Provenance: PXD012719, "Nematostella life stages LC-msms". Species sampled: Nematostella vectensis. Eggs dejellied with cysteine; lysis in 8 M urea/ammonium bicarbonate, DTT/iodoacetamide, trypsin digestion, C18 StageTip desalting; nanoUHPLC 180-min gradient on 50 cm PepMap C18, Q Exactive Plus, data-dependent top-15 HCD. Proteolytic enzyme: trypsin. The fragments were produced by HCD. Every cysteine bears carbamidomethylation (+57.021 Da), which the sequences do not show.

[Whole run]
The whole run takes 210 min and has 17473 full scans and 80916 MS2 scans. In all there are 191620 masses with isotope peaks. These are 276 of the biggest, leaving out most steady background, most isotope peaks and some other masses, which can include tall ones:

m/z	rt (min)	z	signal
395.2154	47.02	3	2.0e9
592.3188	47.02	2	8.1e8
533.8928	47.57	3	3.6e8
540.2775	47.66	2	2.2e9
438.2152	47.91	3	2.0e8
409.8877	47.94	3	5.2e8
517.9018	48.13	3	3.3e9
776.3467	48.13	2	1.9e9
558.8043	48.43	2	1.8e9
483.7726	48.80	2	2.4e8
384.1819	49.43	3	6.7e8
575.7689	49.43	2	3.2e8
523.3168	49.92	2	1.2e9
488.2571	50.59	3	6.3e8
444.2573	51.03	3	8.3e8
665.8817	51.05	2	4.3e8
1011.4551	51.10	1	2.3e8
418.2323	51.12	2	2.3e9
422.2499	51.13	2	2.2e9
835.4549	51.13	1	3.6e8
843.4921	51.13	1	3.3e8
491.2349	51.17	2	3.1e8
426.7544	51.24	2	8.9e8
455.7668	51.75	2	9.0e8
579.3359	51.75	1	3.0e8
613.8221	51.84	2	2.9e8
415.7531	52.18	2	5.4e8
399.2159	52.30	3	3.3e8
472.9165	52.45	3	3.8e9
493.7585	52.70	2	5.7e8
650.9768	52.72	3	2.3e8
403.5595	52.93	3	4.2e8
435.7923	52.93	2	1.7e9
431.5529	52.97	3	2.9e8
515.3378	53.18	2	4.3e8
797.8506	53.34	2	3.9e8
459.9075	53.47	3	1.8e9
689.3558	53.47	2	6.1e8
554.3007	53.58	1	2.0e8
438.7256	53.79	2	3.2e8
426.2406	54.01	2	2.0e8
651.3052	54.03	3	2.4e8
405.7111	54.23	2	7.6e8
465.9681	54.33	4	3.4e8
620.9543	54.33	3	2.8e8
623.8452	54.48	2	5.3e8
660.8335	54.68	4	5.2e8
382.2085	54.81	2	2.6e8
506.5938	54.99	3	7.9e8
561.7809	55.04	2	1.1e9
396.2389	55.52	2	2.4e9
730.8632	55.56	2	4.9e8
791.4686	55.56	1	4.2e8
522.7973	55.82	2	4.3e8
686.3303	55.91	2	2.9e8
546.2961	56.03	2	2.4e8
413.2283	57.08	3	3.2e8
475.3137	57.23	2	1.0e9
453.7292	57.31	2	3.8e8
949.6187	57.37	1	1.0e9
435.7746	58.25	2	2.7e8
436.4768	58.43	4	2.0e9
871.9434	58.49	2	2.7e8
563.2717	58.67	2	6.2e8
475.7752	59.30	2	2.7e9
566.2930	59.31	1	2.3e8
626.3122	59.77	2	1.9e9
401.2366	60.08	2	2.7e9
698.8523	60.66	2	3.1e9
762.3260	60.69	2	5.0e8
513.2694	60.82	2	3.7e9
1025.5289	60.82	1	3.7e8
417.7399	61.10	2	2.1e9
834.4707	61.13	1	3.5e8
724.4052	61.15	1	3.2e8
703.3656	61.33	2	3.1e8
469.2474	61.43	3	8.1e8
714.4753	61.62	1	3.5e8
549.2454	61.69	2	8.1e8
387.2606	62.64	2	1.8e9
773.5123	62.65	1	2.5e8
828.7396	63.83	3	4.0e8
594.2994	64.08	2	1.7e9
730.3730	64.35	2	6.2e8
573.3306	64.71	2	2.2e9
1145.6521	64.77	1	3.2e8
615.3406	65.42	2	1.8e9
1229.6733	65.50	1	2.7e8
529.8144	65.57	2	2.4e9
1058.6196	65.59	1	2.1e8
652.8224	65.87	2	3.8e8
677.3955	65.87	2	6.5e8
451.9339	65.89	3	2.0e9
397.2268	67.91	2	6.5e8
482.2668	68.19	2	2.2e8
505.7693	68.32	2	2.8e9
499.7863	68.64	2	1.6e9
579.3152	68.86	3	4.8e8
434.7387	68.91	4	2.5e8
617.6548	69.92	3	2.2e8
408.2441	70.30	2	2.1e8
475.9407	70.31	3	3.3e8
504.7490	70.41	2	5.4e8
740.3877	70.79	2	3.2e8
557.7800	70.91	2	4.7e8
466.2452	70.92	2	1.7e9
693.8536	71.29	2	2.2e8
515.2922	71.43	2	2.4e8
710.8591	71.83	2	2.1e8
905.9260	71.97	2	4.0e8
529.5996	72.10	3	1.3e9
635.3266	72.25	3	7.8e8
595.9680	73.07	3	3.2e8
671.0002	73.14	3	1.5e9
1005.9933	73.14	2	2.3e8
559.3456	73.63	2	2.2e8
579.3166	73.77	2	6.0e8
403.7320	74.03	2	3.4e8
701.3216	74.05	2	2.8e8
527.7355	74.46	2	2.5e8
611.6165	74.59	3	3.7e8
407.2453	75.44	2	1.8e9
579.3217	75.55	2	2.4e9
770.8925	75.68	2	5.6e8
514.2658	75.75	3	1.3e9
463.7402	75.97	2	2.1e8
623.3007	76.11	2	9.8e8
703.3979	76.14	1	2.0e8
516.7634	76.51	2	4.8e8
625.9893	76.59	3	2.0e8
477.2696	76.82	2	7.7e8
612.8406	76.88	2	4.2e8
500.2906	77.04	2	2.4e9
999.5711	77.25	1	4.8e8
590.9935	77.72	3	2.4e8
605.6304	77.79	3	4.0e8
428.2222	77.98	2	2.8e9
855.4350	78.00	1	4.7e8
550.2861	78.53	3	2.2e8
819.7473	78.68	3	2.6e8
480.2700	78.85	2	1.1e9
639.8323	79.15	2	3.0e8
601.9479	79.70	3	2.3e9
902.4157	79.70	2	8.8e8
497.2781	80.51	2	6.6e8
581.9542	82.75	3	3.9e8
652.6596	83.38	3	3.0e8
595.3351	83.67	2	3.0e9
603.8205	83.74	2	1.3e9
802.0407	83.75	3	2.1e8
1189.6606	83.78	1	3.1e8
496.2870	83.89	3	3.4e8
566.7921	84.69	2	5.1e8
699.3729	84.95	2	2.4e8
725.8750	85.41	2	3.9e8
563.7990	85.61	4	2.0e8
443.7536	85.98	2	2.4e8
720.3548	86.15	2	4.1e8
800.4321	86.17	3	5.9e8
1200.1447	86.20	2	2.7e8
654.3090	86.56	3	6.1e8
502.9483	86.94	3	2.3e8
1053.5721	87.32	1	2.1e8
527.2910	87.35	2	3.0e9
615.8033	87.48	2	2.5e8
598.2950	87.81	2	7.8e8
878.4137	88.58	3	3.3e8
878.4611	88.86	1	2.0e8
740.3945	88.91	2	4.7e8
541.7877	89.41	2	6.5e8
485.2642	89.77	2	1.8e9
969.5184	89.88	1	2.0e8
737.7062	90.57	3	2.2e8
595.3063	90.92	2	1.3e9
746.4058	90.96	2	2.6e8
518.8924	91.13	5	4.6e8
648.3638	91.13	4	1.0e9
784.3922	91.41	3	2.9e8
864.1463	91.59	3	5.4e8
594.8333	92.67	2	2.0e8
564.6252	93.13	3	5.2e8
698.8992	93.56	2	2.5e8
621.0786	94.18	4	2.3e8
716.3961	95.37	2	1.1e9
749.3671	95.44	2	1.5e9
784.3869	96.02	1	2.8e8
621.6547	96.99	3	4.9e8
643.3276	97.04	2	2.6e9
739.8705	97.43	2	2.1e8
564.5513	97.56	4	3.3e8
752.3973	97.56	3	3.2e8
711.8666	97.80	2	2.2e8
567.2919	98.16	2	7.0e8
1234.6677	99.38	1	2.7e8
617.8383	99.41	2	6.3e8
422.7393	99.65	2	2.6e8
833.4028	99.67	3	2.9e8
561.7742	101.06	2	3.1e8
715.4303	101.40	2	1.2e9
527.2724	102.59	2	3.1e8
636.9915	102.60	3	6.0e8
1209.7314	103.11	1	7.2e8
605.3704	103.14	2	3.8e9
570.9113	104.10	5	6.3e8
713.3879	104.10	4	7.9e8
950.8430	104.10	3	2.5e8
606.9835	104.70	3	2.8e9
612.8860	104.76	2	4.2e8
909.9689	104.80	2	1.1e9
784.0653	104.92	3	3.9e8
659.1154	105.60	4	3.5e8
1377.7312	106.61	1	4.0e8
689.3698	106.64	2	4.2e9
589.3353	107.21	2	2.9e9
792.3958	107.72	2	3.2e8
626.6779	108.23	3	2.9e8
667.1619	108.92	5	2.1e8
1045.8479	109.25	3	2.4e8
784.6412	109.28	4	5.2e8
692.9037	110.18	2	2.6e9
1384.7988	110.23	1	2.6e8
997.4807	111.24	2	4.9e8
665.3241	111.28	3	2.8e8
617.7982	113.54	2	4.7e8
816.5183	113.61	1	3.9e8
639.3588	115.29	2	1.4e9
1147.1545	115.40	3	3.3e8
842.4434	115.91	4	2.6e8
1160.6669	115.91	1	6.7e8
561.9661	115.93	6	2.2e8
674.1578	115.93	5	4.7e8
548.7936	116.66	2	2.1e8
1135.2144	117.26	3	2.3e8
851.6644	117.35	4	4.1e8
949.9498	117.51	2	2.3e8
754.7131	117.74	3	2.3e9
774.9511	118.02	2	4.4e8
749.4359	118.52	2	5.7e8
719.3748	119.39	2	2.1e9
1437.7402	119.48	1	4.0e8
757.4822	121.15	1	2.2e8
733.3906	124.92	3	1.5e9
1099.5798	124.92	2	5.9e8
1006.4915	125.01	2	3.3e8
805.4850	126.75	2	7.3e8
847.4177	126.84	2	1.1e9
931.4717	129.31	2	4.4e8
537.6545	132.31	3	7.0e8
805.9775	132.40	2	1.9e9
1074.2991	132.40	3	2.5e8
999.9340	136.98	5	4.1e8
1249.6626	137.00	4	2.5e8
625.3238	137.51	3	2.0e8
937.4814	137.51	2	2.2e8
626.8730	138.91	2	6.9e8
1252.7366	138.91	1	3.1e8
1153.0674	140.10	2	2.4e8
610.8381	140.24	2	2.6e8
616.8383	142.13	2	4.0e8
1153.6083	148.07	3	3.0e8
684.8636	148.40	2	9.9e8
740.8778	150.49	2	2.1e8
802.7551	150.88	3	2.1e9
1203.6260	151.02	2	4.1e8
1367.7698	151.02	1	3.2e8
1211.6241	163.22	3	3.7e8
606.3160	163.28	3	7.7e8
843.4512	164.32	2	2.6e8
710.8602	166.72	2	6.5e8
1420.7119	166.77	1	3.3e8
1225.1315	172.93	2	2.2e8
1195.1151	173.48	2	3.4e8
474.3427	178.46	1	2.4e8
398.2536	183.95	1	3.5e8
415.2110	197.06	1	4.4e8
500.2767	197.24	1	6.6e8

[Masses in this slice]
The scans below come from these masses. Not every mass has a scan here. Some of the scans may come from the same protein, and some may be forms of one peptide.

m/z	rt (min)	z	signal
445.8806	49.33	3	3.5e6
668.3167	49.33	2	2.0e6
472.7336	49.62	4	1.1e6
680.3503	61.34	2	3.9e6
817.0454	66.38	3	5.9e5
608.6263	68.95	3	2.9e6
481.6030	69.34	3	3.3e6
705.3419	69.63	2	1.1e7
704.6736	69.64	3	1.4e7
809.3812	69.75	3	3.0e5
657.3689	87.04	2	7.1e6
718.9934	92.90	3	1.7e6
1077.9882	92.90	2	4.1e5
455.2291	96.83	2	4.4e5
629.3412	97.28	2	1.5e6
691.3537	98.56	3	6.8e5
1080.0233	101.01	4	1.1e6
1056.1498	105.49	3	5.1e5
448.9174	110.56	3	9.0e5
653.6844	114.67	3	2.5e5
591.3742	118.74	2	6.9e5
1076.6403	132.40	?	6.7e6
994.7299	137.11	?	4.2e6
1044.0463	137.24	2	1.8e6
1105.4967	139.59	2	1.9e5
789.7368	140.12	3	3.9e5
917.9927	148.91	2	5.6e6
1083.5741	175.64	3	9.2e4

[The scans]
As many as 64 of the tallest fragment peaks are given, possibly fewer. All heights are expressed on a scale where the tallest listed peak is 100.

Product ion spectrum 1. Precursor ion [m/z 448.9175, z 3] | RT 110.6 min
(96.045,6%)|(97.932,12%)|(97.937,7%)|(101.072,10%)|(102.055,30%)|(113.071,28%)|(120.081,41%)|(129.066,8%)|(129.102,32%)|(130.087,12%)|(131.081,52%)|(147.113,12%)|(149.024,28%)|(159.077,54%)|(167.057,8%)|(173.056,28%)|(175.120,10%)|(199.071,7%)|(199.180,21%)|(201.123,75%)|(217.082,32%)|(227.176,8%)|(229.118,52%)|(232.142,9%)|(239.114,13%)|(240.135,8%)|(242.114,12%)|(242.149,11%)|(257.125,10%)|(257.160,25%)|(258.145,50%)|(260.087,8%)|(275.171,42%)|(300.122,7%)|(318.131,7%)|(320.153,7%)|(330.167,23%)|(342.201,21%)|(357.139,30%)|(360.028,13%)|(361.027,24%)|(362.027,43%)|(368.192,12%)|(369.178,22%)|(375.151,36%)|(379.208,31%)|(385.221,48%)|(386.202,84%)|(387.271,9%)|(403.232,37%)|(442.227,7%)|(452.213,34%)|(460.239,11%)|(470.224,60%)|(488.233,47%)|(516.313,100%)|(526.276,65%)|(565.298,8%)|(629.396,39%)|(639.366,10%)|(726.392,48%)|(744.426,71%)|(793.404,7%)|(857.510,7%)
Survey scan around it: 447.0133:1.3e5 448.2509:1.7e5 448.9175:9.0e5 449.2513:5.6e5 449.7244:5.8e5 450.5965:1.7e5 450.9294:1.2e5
ID: not identified

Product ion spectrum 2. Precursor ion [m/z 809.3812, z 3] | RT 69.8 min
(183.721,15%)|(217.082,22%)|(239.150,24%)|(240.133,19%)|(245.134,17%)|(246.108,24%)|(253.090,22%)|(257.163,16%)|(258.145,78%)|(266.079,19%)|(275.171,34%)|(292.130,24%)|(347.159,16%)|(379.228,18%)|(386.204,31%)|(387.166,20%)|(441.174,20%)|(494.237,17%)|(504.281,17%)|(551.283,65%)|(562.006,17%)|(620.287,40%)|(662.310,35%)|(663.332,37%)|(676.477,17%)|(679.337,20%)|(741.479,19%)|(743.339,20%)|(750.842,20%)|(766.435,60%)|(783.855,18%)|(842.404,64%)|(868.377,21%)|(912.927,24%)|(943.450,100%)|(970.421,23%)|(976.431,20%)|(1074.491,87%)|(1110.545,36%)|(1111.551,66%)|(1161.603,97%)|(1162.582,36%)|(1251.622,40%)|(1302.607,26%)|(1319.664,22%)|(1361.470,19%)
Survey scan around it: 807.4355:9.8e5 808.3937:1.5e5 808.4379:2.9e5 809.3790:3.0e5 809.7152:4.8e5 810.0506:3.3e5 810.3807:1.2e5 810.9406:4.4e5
ID: TGSELDHQKQDLMTYQFEQK (confident)
Ions assigned:
217.082  int SE
246.108  b3
258.145  y2-NH3
275.171  y2
292.130  int YQ
386.204  y3-H2O
494.237  int LDHQ
551.283  y4
620.287  b11++
662.310  y5-NH3
679.337  y5
842.404  y6
868.377  b8
943.450  y7
1074.491  y8
1302.607  y10

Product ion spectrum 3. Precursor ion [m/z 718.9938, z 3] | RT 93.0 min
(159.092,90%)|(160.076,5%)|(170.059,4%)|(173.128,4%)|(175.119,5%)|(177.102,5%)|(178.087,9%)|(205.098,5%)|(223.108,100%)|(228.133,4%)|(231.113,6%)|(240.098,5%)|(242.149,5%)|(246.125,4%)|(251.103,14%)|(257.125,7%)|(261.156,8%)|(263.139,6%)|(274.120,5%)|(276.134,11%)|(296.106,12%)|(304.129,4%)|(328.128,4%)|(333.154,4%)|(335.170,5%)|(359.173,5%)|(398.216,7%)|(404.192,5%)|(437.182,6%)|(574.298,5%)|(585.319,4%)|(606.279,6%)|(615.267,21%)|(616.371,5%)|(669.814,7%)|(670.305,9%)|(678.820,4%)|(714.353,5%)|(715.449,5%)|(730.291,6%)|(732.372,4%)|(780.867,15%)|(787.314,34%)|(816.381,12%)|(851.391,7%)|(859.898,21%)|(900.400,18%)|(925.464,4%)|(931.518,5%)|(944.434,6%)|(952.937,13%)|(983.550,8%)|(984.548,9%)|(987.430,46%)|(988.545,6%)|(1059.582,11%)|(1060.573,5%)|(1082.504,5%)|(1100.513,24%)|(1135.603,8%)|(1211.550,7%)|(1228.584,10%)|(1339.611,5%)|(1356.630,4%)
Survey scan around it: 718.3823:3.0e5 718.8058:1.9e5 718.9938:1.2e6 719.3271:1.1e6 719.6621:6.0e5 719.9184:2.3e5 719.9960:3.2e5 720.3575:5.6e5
ID: SYWSAGFQQLSLGDGCHNK (confident)
Ions assigned:
159.092  imm W
177.102  int GF-CO
205.098  int GF
223.108  a2
242.149  int QL
246.125  int WS-CO
251.103  b2
257.125  int QQ
261.156  y2
274.120  int WS
276.134  int FQ
333.154  int GFQ
398.216  y3
404.192  int FQQ
437.182  b3
606.279  y11-NH3++
615.267  y5
669.814  y12-H2O++
670.305  y12-NH3++
678.820  y12++
730.291  y6
780.867  y14++
787.314  y7
816.381  y15++
851.391  y16-NH3++
859.898  y16++
900.400  y8
944.434  y17-NH3++
952.937  y17++
987.430  y9
1082.504  y10-H2O
1100.513  y10
1211.550  y11-NH3
1228.584  y11
1339.611  y12-NH3
1356.630  y12

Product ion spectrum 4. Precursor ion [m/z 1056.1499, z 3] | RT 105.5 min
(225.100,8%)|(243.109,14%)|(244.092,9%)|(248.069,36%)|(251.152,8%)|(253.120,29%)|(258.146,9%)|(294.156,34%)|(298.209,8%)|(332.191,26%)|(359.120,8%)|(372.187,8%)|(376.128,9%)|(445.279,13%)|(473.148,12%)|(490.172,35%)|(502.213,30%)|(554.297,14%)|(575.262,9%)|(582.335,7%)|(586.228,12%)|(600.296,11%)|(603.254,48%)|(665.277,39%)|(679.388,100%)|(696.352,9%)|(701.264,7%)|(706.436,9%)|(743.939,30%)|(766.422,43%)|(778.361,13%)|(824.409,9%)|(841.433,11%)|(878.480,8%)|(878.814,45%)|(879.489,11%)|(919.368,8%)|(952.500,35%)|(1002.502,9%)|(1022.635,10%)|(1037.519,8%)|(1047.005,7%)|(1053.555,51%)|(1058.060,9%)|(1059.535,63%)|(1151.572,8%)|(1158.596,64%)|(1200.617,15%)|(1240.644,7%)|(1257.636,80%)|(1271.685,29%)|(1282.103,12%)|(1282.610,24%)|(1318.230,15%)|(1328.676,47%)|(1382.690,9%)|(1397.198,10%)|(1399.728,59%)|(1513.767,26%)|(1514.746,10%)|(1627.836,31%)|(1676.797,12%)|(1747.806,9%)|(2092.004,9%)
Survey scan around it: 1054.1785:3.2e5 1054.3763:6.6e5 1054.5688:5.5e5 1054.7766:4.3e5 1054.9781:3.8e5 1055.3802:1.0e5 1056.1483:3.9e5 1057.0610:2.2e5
ID: SCQNIDENITDQAYNAAGFTWSPHLNAK picked at isotope +1 (fairly confident)
Ions assigned:
243.109  int QN
244.092  int EN
248.069  b2
251.152  int HL
332.191  y3
359.120  int DEN
376.128  b3
445.279  y4
473.148  b4-NH3
490.172  b4
575.262  a5
582.335  y5
586.228  b5-NH3
603.254  b5
679.388  y6
701.264  b6-NH3
766.422  y7
952.500  y8
1053.555  y9
1200.617  y10
1257.636  y11
1282.103  y23++
1282.610  y23++ iso1
1328.676  y12
1382.690  y13-NH3
1399.728  y13
1513.767  y14
1676.797  y15
2092.004  y19

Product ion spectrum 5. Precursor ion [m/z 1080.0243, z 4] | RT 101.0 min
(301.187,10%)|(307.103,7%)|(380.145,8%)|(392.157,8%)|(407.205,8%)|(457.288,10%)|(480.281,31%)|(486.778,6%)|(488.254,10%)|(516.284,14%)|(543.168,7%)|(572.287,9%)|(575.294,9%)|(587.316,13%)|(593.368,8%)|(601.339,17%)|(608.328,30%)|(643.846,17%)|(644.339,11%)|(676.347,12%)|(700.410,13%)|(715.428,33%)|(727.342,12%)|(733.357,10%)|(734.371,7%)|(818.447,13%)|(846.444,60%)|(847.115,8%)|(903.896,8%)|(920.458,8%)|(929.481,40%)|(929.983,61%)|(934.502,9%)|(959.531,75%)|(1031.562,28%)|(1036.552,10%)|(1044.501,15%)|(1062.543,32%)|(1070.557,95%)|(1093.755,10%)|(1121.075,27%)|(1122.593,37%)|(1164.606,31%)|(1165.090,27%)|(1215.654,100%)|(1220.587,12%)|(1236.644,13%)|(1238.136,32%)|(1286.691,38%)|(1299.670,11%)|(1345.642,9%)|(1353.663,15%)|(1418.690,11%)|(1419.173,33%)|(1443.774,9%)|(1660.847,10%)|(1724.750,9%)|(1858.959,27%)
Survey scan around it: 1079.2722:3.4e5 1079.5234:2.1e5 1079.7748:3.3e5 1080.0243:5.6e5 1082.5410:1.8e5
ID: YRSPATGIIYNNQMDDFSTPGQPNGFGVAPSPSNYIRPGK picked at isotope +3 (fairly confident)
Ions assigned:
301.187  y3
392.157  int YNN
407.205  b3
457.288  y4
516.284  y9++
572.287  int PNGFGV
575.294  b5
608.328  y11++
643.846  y12++
676.347  b6
733.357  b7
818.447  a8
846.444  b8
929.481  y18++
929.983  y18++ iso1
934.502  y8
959.531  b9
1031.562  y9
1070.557  y21++
1121.075  y22++
1122.593  b10
1164.606  y23++
1215.654  y11
1236.644  b11
1238.136  y24++
1286.691  y12
1418.690  y27++

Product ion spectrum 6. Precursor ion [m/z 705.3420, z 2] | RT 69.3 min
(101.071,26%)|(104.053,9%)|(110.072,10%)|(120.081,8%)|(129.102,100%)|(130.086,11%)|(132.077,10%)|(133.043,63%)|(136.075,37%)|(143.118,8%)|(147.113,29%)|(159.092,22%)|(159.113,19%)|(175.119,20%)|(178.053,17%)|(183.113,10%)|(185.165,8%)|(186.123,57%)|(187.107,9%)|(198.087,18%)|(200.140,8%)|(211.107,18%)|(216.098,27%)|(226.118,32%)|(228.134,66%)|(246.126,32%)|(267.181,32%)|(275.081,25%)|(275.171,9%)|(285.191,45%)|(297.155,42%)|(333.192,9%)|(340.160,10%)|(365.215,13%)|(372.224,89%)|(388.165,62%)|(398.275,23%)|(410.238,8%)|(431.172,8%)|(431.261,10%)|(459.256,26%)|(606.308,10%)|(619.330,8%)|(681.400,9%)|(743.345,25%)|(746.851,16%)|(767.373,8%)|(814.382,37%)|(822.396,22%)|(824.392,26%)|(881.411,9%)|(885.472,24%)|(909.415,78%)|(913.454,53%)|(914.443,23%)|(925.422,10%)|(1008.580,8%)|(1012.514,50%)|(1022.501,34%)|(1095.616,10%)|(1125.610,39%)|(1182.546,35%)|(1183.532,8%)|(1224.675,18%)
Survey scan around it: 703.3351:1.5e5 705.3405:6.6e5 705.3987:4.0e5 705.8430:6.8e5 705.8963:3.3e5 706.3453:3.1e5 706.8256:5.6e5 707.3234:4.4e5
ID: INCLSTDFSPQK (confident)
Ions assigned:
101.071  imm Q
120.081  imm F
129.102  y1-H2O
130.086  y1-NH3
133.043  imm C(cam)
147.113  y1
200.140  a2
211.107  b2-NH3
228.134  b2
275.171  y2
372.224  y3
388.165  b3
459.256  y4
822.396  y7
1182.546  y10

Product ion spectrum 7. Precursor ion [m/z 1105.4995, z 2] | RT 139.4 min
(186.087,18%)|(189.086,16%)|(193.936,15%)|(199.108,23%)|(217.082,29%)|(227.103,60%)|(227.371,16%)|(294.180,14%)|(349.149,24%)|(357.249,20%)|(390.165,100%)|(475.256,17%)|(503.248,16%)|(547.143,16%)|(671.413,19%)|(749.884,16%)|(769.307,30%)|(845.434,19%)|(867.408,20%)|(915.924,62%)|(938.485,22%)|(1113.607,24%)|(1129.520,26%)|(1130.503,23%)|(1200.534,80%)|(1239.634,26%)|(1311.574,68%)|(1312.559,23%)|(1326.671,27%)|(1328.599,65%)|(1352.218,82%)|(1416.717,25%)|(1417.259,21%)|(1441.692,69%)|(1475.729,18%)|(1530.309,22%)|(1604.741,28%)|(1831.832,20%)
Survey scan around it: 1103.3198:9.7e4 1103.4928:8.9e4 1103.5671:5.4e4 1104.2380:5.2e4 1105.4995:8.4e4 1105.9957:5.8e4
ID: SEYPEYIQAFDDELESFK (confident)
Ions assigned:
189.086  a2
199.108  int PE-CO
217.082  b2
227.103  int PE
294.180  y2
390.165  int EYP
503.248  int PEYI
769.307  b6
867.408  y7
915.924  y15++
1129.520  y9
1200.534  y10
1311.574  y11-NH3
1328.599  y11
1441.692  y12
1604.741  y13

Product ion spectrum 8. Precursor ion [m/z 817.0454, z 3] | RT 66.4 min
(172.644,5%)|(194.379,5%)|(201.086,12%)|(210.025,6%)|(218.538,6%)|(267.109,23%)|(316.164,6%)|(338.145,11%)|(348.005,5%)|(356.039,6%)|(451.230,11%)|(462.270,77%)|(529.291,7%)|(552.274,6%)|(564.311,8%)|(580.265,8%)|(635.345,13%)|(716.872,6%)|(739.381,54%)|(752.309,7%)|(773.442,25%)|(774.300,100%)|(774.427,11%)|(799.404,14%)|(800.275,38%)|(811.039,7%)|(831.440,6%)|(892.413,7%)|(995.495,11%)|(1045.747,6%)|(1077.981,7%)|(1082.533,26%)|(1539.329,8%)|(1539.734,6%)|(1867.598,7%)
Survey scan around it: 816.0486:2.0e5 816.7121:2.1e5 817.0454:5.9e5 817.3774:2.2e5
ID: AELEHWNYWHSQQPNPQQR picked at isotope +1 (fairly confident)
Ions assigned:
201.086  b2
552.274  a5
580.265  b5
739.381  y6
811.039  parent-NH3+++
995.495  y8
1082.533  y9

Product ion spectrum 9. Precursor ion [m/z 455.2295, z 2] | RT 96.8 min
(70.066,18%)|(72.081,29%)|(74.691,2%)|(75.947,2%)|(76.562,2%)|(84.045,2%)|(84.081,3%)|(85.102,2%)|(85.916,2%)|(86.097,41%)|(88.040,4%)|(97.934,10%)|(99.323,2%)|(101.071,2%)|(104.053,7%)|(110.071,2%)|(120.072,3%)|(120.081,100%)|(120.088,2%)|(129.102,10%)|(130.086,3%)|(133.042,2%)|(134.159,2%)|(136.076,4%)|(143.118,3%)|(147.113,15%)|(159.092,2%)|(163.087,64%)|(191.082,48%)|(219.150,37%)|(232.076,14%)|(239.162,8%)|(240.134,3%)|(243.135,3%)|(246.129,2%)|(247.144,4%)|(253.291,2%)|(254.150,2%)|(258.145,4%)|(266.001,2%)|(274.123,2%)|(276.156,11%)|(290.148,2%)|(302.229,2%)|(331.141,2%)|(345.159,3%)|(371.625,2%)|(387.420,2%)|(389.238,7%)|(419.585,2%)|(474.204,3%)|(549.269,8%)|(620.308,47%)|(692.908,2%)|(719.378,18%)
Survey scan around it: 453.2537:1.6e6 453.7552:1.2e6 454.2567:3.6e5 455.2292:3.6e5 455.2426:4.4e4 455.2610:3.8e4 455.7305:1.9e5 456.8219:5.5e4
ID: none found

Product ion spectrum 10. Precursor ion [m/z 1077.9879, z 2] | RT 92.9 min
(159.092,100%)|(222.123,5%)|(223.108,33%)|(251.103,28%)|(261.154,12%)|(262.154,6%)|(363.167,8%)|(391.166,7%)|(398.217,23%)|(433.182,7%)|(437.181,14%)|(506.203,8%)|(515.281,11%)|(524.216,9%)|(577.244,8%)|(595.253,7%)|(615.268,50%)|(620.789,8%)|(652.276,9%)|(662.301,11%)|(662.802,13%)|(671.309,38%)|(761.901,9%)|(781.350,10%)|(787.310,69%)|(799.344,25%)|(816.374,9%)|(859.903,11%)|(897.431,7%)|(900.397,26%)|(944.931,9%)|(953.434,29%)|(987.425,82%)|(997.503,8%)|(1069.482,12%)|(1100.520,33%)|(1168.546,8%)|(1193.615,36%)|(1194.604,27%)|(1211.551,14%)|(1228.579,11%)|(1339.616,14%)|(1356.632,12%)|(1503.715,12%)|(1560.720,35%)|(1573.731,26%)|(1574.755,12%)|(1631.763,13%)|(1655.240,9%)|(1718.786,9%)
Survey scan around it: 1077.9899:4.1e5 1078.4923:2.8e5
Same neutral mass as scan 3, in a different charge state and at about the same time. Shared peaks include scan 3's y7, y8, y9, y10, y11, y12, y15++ and y16++.
ID: SYWSAGFQQLSLGDGCHNK (confident)
Ions assigned:
159.092  imm W
223.108  a2
251.103  b2
261.154  y2
363.167  int SAGF
398.217  y3
437.181  b3
506.203  b4-H2O
524.216  b4
577.244  b5-H2O
595.253  b5
615.268  y5
652.276  b6
787.310  y7
799.344  b7
816.374  y15++
859.903  y16++
900.397  y8
987.425  y9
1069.482  parent-NH3++
1100.520  y10
1168.546  b10
1211.551  y11-NH3
1228.579  y11
1339.616  y12-NH3
1356.632  y12
1503.715  y13
1560.720  y14
1631.763  y15
1718.786  y16

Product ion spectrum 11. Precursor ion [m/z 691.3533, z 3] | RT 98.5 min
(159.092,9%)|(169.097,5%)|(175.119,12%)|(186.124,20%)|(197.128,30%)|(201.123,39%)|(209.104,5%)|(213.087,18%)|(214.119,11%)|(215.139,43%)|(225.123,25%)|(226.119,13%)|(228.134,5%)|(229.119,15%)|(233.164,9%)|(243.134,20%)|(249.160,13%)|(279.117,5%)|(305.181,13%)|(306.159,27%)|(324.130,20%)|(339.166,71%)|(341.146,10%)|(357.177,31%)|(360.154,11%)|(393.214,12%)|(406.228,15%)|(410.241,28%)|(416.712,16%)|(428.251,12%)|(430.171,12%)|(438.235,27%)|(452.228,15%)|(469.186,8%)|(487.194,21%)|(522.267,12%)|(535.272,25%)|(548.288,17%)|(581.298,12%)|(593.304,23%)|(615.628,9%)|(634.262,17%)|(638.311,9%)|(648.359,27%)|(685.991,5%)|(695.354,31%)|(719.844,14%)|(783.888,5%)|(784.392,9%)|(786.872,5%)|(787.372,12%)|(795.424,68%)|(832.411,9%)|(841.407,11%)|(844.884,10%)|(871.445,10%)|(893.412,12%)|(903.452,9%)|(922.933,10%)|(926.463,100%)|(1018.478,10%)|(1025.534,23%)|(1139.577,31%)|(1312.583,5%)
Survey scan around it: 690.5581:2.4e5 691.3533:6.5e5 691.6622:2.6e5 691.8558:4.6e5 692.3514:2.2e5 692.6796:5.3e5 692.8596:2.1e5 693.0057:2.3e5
ID: unidentified

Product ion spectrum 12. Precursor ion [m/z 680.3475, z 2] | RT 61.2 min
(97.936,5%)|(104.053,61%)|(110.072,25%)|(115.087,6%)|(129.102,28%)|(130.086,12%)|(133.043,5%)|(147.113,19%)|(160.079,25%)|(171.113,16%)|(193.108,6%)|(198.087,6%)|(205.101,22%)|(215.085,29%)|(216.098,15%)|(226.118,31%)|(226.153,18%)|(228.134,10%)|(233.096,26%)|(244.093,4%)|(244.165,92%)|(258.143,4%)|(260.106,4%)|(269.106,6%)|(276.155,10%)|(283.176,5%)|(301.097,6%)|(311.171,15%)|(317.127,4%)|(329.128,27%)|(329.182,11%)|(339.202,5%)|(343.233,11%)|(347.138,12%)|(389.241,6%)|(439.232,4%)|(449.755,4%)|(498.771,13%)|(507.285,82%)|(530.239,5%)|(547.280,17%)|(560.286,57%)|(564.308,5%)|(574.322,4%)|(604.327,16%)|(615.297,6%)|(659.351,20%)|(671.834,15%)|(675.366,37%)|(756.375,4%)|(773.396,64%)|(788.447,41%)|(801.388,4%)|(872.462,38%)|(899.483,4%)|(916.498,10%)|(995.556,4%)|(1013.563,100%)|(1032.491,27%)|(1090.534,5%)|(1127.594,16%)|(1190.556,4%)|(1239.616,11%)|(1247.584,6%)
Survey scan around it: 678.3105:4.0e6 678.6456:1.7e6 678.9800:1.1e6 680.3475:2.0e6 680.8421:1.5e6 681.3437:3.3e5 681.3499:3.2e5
ID: MTNPQLANTLEK (confident)
Ions assigned:
104.053  imm M
129.102  y1-H2O
130.086  y1-NH3
147.113  y1
198.087  int TN-H2O
205.101  a2
215.085  b2-H2O
216.098  int TN
226.118  int PQ
233.096  b2
258.143  y2-H2O
276.155  y2
329.128  b3-H2O
329.182  y6-H2O++
339.202  int PQL
347.138  b3
389.241  y3
449.755  y8-H2O++
498.771  y9-NH3++
507.285  y9++
564.308  y10++
604.327  y5
671.834  parent-NH3++
675.366  y6
756.375  b7
788.447  y7
899.483  y8-NH3
995.556  y9-H2O
1013.563  y9
1127.594  y10
Likely interfering peptide: LGGTCVNVGCVPK (2+), giving b2 171.113, b3 228.134, y2 244.165, y3 343.233, y5 560.286, y6 659.351, y7 773.396, b8 801.388, y8 872.462, y9 1032.491, y12 1247.584

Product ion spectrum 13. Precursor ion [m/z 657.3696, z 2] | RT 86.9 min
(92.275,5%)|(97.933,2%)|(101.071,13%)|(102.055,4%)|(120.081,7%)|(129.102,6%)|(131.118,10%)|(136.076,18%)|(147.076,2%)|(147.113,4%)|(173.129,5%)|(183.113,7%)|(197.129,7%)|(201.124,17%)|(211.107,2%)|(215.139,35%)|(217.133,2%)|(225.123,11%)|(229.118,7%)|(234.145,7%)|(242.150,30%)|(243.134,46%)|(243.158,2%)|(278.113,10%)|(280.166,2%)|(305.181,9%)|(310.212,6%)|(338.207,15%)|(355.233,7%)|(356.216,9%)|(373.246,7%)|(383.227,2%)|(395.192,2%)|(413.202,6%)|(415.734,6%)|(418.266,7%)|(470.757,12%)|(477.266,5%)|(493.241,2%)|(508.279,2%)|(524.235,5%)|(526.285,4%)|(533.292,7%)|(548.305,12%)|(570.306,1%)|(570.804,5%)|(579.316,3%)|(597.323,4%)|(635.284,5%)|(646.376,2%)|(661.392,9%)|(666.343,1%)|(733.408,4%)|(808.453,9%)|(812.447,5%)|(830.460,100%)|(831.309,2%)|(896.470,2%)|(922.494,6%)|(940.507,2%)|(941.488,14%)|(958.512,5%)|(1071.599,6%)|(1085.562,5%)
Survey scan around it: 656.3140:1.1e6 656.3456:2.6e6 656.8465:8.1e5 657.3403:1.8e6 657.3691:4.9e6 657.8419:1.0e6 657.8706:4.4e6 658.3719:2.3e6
ID: ELLQPSIDLASK (confident)
Ions assigned:
101.071  imm Q
102.055  a1
129.102  y1-H2O
147.113  y1
173.129  int SI-CO
183.113  int SI-H2O
201.124  int SI
215.139  a2
225.123  b2-H2O
229.118  int ID
234.145  y2
242.150  int LQ
243.134  b2
305.181  y3
338.207  b3-H2O
355.233  int LLQ
356.216  b3
413.202  int PSID
415.734  y8++
418.266  y4
470.757  y9-H2O++
526.285  int PSIDL
533.292  y5
597.323  int PSIDLA
646.376  y6
733.408  y7
812.447  y8-H2O
830.460  y8
896.470  b8
940.507  y9-H2O
941.488  y9-NH3
958.512  y9
1071.599  y10

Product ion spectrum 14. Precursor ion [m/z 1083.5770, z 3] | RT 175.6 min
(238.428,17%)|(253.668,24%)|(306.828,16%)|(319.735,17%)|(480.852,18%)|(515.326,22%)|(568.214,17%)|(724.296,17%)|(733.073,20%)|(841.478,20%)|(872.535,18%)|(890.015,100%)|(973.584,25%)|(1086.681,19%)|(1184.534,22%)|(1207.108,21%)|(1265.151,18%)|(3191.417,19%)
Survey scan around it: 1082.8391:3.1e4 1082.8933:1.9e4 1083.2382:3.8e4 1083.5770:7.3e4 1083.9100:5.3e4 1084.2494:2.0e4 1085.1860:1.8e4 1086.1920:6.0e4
ID: ALASDVGDLNM(ox)YTTPPPSSGAVITMILNILR picked at isotope +2 (tentative)
Ions assigned:
515.326  y4
841.478  y16++
872.535  y7
890.015  y17++
973.584  y8
1086.681  y9

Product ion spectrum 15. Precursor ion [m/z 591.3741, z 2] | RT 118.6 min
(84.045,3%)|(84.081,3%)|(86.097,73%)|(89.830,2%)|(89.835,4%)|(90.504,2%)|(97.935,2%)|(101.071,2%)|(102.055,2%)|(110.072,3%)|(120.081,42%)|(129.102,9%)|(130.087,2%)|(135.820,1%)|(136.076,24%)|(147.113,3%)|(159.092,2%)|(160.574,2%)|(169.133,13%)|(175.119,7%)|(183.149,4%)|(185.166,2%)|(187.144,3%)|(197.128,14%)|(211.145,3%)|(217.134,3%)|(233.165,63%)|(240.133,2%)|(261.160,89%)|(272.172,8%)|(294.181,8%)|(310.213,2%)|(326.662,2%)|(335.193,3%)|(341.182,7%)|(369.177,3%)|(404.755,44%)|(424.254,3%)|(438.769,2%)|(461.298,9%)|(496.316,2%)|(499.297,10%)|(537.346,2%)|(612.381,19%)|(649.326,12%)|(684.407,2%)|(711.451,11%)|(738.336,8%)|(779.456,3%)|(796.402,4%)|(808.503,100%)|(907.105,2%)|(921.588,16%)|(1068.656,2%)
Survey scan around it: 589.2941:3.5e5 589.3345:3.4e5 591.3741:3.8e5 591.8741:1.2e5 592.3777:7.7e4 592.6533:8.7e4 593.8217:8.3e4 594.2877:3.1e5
ID: IFLPVLNIPR (confident)
Ions assigned:
86.097  imm L/I
120.081  imm F
169.133  int PV-CO
175.119  y1
183.149  int LP-CO
197.128  int PV
211.145  int LP
233.165  a2
261.160  b2
272.172  y2
310.213  int LPV
404.755  y7++
424.254  int PVLN
461.298  y8++
499.297  y4
612.381  y5
711.451  y6
808.503  y7
921.588  y8
1068.656  y9

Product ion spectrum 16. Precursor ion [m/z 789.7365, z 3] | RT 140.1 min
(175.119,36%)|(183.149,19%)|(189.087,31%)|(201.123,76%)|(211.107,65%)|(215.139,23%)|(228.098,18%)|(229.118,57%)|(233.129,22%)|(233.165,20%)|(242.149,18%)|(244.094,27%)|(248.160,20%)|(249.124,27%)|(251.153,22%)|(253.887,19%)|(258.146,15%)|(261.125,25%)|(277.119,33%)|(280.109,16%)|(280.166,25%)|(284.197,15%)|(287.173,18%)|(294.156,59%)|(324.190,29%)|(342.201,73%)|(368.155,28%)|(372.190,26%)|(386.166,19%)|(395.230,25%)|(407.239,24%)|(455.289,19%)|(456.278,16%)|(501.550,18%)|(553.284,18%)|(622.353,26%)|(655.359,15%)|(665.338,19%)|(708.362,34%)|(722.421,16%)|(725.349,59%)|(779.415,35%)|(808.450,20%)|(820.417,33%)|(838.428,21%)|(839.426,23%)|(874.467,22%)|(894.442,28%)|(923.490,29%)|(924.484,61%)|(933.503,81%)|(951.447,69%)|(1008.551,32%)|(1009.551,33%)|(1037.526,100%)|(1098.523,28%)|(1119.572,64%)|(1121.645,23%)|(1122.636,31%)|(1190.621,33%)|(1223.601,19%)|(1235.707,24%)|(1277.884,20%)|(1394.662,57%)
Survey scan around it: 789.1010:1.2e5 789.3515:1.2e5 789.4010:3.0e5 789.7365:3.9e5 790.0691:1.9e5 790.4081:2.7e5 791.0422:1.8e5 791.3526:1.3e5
ID: STGSAVAATLLGNWNDSVNLFTK picked at isotope +1 (fairly confident)
Ions assigned:
189.087  b2
228.098  b3-H2O
248.160  y2
386.166  b5-H2O
395.230  y3
622.353  y5
808.450  y7
923.490  y8
1037.526  y9
1223.601  y10
1394.662  y12

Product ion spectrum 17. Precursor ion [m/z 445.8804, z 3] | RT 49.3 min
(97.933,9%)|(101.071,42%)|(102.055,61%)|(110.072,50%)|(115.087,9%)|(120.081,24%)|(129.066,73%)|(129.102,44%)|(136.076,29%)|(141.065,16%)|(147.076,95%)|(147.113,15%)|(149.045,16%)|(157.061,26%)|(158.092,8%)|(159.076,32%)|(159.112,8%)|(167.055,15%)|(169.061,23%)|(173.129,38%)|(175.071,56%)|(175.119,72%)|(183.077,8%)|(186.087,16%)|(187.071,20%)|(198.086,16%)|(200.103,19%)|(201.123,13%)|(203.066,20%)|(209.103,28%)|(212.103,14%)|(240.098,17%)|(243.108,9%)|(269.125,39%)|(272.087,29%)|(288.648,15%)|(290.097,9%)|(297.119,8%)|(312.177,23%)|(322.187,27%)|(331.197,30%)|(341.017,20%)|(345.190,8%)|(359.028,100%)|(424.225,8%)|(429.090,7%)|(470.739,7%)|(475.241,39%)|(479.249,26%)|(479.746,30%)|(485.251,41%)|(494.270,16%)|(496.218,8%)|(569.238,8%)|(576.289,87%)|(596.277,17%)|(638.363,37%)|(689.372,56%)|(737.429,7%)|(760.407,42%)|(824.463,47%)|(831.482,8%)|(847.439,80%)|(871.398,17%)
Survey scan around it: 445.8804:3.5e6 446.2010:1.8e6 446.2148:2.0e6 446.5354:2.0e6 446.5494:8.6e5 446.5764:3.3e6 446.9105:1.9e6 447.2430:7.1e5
ID: SSDAQSALTYHR (confident)
Ions assigned:
101.071  imm Q
110.072  imm H
136.076  imm Y
141.065  int SA-H2O
147.076  a2
157.061  b2-H2O
158.092  y1-NH3
159.076  int SA
175.071  b2
175.119  y1
187.071  int DA
200.103  int AQ
203.066  int SD
272.087  b3-H2O
288.648  y4++
290.097  b3
312.177  y2
345.190  y5++
424.225  y7++
475.241  y3
479.249  y8-H2O++
479.746  y8-NH3++
576.289  y4
689.372  y5
760.407  y6
847.439  y7
Likely interfering peptide: ANGATVSVGIHPSK (3+), giving y1 147.113, b2 186.087, b3 243.108, y3 331.197, y6 638.363, y7 737.429, y8 824.463

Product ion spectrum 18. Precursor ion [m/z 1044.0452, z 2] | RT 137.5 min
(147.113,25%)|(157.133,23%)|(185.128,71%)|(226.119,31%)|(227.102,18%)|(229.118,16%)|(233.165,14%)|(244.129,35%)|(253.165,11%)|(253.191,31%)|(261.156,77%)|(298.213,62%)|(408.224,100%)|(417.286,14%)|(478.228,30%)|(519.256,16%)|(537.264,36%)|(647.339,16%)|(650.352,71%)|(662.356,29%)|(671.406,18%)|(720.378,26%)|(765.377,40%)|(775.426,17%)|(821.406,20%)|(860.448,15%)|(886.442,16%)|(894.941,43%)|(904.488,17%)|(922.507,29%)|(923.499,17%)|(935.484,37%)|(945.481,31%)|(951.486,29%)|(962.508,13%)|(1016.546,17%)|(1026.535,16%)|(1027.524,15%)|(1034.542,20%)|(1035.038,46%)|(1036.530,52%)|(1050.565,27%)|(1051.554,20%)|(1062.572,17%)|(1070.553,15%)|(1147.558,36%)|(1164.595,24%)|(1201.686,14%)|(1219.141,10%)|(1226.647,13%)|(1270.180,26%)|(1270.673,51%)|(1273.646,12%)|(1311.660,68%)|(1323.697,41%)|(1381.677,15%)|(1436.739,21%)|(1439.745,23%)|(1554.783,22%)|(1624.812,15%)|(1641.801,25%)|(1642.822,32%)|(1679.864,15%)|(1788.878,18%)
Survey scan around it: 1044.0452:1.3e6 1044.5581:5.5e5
ID: unidentified
Part of the spectrum fits: LAIFSDKFQTGLDLEFNK (2+), giving y1 147.113, b2 185.128, y2 261.156, b3 298.213, y3 408.224, y4 537.264, b6 647.339, y5 650.352, y6 765.377, b8 922.507, y8 935.484, y9 1036.530, b9 1050.565, y10 1164.595, y11 1311.660, b13 1436.739, y12 1439.745, y13 1554.783, y15 1788.878

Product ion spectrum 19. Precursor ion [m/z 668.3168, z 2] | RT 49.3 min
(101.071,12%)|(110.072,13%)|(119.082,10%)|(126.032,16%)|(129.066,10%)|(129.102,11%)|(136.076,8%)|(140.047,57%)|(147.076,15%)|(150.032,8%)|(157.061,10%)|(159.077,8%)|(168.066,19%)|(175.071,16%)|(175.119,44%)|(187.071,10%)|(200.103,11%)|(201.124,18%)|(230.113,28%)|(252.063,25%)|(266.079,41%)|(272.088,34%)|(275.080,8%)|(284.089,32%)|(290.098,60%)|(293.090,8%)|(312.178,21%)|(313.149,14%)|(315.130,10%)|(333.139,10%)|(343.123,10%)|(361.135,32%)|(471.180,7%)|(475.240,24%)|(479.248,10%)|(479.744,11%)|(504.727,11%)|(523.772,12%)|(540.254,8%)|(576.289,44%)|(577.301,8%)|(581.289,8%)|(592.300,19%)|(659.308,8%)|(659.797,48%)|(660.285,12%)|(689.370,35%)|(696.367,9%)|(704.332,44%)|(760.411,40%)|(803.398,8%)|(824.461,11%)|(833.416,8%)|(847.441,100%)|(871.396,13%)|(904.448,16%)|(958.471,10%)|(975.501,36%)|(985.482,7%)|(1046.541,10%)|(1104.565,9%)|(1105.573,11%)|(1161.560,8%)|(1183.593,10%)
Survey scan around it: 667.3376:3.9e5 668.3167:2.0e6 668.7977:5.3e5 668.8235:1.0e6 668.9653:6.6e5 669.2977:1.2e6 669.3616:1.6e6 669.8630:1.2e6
The same neutral mass as scan 17, at another charge and at about the same time. The peaks in common include scan 17's b3, y1, y2, y3, y4, y5, y6 and y7.
ID: SSDAQSALTYHR (confident)
Ions assigned:
101.071  imm Q
110.072  imm H
136.076  imm Y
147.076  a2
157.061  b2-H2O
159.077  int SA
175.071  b2
175.119  y1
187.071  int DA
200.103  int AQ
272.088  b3-H2O
290.098  b3
312.178  y2
315.130  int DAQ
333.139  a4
343.123  b4-H2O
361.135  b4
471.180  b5-H2O
475.240  y3
479.248  y8-H2O++
479.744  y8-NH3++
523.772  y9++
576.289  y4
581.289  y10++
659.308  parent-H2O++
689.370  y5
760.411  y6
847.441  y7
958.471  y8-NH3
975.501  y8
1046.541  y9
1161.560  y10

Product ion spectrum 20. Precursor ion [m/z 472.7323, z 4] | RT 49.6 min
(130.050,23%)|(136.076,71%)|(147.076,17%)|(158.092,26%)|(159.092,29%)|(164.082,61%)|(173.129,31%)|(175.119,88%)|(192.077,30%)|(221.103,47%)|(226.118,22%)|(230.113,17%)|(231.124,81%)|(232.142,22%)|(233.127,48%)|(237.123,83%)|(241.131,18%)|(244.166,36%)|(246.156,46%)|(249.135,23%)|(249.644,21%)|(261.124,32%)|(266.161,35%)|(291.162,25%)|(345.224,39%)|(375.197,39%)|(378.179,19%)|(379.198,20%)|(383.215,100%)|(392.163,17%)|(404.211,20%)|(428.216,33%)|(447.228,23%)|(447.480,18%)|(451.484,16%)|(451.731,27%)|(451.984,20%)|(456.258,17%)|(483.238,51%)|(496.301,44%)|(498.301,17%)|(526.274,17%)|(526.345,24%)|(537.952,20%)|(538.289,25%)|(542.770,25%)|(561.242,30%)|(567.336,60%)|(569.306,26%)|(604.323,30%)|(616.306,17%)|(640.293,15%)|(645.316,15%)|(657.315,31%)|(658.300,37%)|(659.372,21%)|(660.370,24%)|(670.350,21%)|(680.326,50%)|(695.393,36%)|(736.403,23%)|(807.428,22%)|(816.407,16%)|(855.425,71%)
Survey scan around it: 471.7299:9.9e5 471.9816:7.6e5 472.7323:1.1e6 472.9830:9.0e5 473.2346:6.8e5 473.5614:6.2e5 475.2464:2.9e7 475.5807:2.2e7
ID: KHPYMFTQCQAIHAR (confident)
Ions assigned:
136.076  imm Y
158.092  y1-NH3
175.119  y1
246.156  y2
249.135  b2-NH3
266.161  b2
383.215  y3
392.163  int PYM
428.216  y7++
496.301  y4
526.274  b4
542.770  y9++
567.336  y5
616.306  y10++
640.293  b5-NH3
657.315  b5
695.393  y6
855.425  y7

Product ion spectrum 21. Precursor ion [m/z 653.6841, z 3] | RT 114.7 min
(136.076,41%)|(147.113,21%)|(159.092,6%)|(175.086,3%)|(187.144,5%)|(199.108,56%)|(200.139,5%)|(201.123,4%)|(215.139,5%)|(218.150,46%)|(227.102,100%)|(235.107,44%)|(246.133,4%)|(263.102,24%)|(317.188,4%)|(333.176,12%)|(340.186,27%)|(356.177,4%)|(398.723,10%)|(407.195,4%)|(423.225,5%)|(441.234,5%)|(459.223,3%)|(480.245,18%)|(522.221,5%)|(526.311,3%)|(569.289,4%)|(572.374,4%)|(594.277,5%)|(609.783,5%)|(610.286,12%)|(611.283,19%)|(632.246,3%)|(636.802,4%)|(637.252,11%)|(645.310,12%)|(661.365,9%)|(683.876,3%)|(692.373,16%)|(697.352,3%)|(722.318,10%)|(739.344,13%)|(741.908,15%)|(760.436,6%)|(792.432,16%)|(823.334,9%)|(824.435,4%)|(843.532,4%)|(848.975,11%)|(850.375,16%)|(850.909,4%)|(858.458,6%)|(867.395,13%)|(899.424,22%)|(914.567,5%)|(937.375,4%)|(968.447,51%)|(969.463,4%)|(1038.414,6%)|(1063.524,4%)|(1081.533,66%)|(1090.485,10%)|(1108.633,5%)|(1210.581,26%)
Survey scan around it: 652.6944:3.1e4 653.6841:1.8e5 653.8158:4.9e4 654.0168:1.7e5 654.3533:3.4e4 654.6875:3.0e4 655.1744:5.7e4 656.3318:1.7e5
ID: DFLTVGSMGHASAIALGIAK (confident)
Ions assigned:
147.113  y1
200.139  y2-H2O
201.123  y2-NH3
218.150  y2
235.107  a2
263.102  b2
459.223  b4-H2O
526.311  y11++
572.374  y6
692.373  y15++
741.908  y16++
792.432  y17++
843.532  y9
848.975  y18++
914.567  y10

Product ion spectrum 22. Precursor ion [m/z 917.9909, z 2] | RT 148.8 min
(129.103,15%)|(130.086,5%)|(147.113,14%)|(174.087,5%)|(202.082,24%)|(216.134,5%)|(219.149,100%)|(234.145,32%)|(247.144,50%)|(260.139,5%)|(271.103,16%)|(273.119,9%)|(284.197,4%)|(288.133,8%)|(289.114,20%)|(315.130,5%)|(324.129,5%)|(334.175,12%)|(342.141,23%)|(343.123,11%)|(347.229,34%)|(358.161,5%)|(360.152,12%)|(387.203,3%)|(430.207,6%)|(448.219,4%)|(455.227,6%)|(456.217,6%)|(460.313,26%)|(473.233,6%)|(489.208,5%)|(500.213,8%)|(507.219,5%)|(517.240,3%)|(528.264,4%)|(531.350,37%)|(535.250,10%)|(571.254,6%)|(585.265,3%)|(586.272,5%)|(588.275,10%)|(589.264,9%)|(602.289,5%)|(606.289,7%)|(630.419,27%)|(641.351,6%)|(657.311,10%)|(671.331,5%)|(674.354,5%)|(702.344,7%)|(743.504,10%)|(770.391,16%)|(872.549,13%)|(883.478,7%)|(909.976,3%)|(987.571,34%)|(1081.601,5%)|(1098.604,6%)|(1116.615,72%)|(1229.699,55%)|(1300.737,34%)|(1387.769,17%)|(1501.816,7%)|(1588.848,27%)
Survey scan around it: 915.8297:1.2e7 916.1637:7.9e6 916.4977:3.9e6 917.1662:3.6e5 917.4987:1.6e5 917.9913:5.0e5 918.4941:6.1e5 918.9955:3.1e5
ID: FVSNSAIEDEIVALLSK (leaning)
Ions assigned:
129.103  y1-H2O
130.086  y1-NH3
147.113  y1
174.087  int SN-CO
202.082  int SN
216.134  y2-H2O
219.149  a2
234.145  y2
247.144  b2
271.103  int SNS-H2O
273.119  int NSA
284.197  int IVA
289.114  int SNS
334.175  b3
347.229  y3
358.161  int IED
360.152  int SNSA
430.207  b4-H2O
448.219  b4
460.313  y4
517.240  b5-H2O
531.350  y5
535.250  b5
588.275  b6-H2O
589.264  b6-NH3
606.289  b6
630.419  y6
702.344  b7-NH3
743.504  y7
872.549  y8
987.571  y9
1098.604  y10-H2O
1116.615  y10
1229.699  y11
1300.737  y12
1387.769  y13
1501.816  y14
1588.848  y15

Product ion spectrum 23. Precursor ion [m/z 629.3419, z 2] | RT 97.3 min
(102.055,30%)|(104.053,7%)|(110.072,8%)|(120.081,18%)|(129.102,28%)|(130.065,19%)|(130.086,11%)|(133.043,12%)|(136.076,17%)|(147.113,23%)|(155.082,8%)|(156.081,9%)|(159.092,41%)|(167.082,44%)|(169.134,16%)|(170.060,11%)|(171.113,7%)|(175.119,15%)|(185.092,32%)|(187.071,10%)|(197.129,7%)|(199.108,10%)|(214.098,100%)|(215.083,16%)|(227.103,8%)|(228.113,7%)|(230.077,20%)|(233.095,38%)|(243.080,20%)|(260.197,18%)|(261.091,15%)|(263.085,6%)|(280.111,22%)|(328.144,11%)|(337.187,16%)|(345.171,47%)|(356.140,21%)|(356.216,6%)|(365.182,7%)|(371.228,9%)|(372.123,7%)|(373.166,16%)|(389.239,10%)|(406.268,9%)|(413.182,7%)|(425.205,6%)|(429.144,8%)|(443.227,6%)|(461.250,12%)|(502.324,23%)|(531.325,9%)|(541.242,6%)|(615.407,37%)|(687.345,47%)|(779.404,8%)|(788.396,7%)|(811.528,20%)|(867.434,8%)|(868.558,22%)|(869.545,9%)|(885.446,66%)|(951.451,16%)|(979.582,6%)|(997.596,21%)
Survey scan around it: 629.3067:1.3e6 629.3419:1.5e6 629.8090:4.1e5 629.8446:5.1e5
ID: EMEGPVLLEIK (confident)
Ions assigned:
102.055  a1
104.053  imm M
129.102  y1-H2O
130.086  y1-NH3
147.113  y1
233.095  a2
243.080  b2-H2O
260.197  y2
261.091  b2
356.216  int LLE
371.228  y3-H2O
372.123  b3-H2O
389.239  y3
406.268  y7++
429.144  b4-H2O
502.324  y4
615.407  y5
811.528  y7
868.558  y8
979.582  y9-H2O
997.596  y9

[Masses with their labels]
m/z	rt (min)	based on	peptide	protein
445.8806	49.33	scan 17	SSDAQSALTYHR	Gamma-glutamyltransferase (A7SBB1)
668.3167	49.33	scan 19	SSDAQSALTYHR	Gamma-glutamyltransferase (A7SBB1)
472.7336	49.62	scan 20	KHPYMFTQCQAIHAR	Leukotriene A(4) hydrolase (A7SS27)
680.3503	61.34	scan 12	MTNPQLANTLEK	Gamma-glutamyltransferase (A7SBB1)
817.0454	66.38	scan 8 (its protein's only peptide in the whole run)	AELEHWNYWHSQQPNPQQR picked at isotope +1	Grh/CP2 DB domain-containing protein (A7RVP2) (rests on one peptide)
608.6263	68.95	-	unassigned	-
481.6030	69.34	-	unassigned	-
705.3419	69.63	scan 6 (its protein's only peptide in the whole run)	INCLSTDFSPQK	Grh/CP2 DB domain-containing protein (A7RVP2) (rests on one peptide)
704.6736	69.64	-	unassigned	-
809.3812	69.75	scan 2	TGSELDHQKQDLMTYQFEQK	Leukotriene A(4) hydrolase (A7SS27)
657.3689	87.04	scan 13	ELLQPSIDLASK	Gamma-glutamyltransferase (A7SBB1)
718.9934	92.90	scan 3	SYWSAGFQQLSLGDGCHNK	Metalloendopeptidase (A7T1P7)
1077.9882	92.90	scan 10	SYWSAGFQQLSLGDGCHNK	Metalloendopeptidase (A7T1P7)
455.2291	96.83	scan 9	unassigned	-
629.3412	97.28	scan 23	EMEGPVLLEIK	2-hydroxyacyl-CoA lyase 2 (A7S9N4)
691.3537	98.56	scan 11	unassigned	-
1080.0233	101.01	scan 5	YRSPATGIIYNNQMDDFSTPGQPNGFGVAPSPSNYIRPGK picked at isotope +3	Gamma-glutamyltransferase (A7SBB1)
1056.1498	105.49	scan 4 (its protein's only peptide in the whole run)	SCQNIDENITDQAYNAAGFTWSPHLNAK picked at isotope +1	Grh/CP2 DB domain-containing protein (A7RVP2) (rests on one peptide)
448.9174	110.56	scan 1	unassigned	-
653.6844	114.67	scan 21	DFLTVGSMGHASAIALGIAK	2-hydroxyacyl-CoA lyase 2 (A7S9N4)
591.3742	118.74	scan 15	IFLPVLNIPR	Uncharacterized protein (A7SCR9)
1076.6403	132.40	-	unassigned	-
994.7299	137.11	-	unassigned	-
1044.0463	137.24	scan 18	unassigned	-
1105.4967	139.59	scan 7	SEYPEYIQAFDDELESFK	Hsp90 chaperone protein kinase-targeting subunit (A7S970)
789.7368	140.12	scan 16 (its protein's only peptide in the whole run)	STGSAVAATLLGNWNDSVNLFTK picked at isotope +1	glutamate synthase (NADH) (A7SC78) (rests on one peptide)
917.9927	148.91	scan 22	FVSNSAIEDEIVALLSK (uncertain)	-
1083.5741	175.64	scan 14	ALASDVGDLNM(ox)YTTPPPSSGAVITMILNILR picked at isotope +2 (uncertain)	Gamma-glutamyltransferase (A7SBB1), if the peptide is right

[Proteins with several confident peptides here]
- Scans 2 and 20: 2 peptides of Leukotriene A(4) hydrolase (NEMVEDRAFT_v1g247046, A7SS27). These scans cover residues 126-140 and 174-193 of its 614 residues.
- Scans 4, 6 and 8: 3 peptides of Grh/CP2 DB domain-containing protein (NEMVEDRAFT_v1g95157, A7RVP2). These scans cover residues 74-92, 100-127 and 132-143 of its 197 residues.
- Scans 5, 12, 13, 17 and 19: 4 peptides of Gamma-glutamyltransferase (NEMVEDRAFT_v1g112072, A7SBB1). These scans cover residues 113-124, 166-177, 260-271 and 370-409 of its 539 residues. Scan 14 may belong here too.
- Scans 21 and 23: 2 peptides of 2-hydroxyacyl-CoA lyase 2 (NEMVEDRAFT_v1g168076, A7S9N4). These scans cover residues 299-318 and 409-419 of its 450 residues.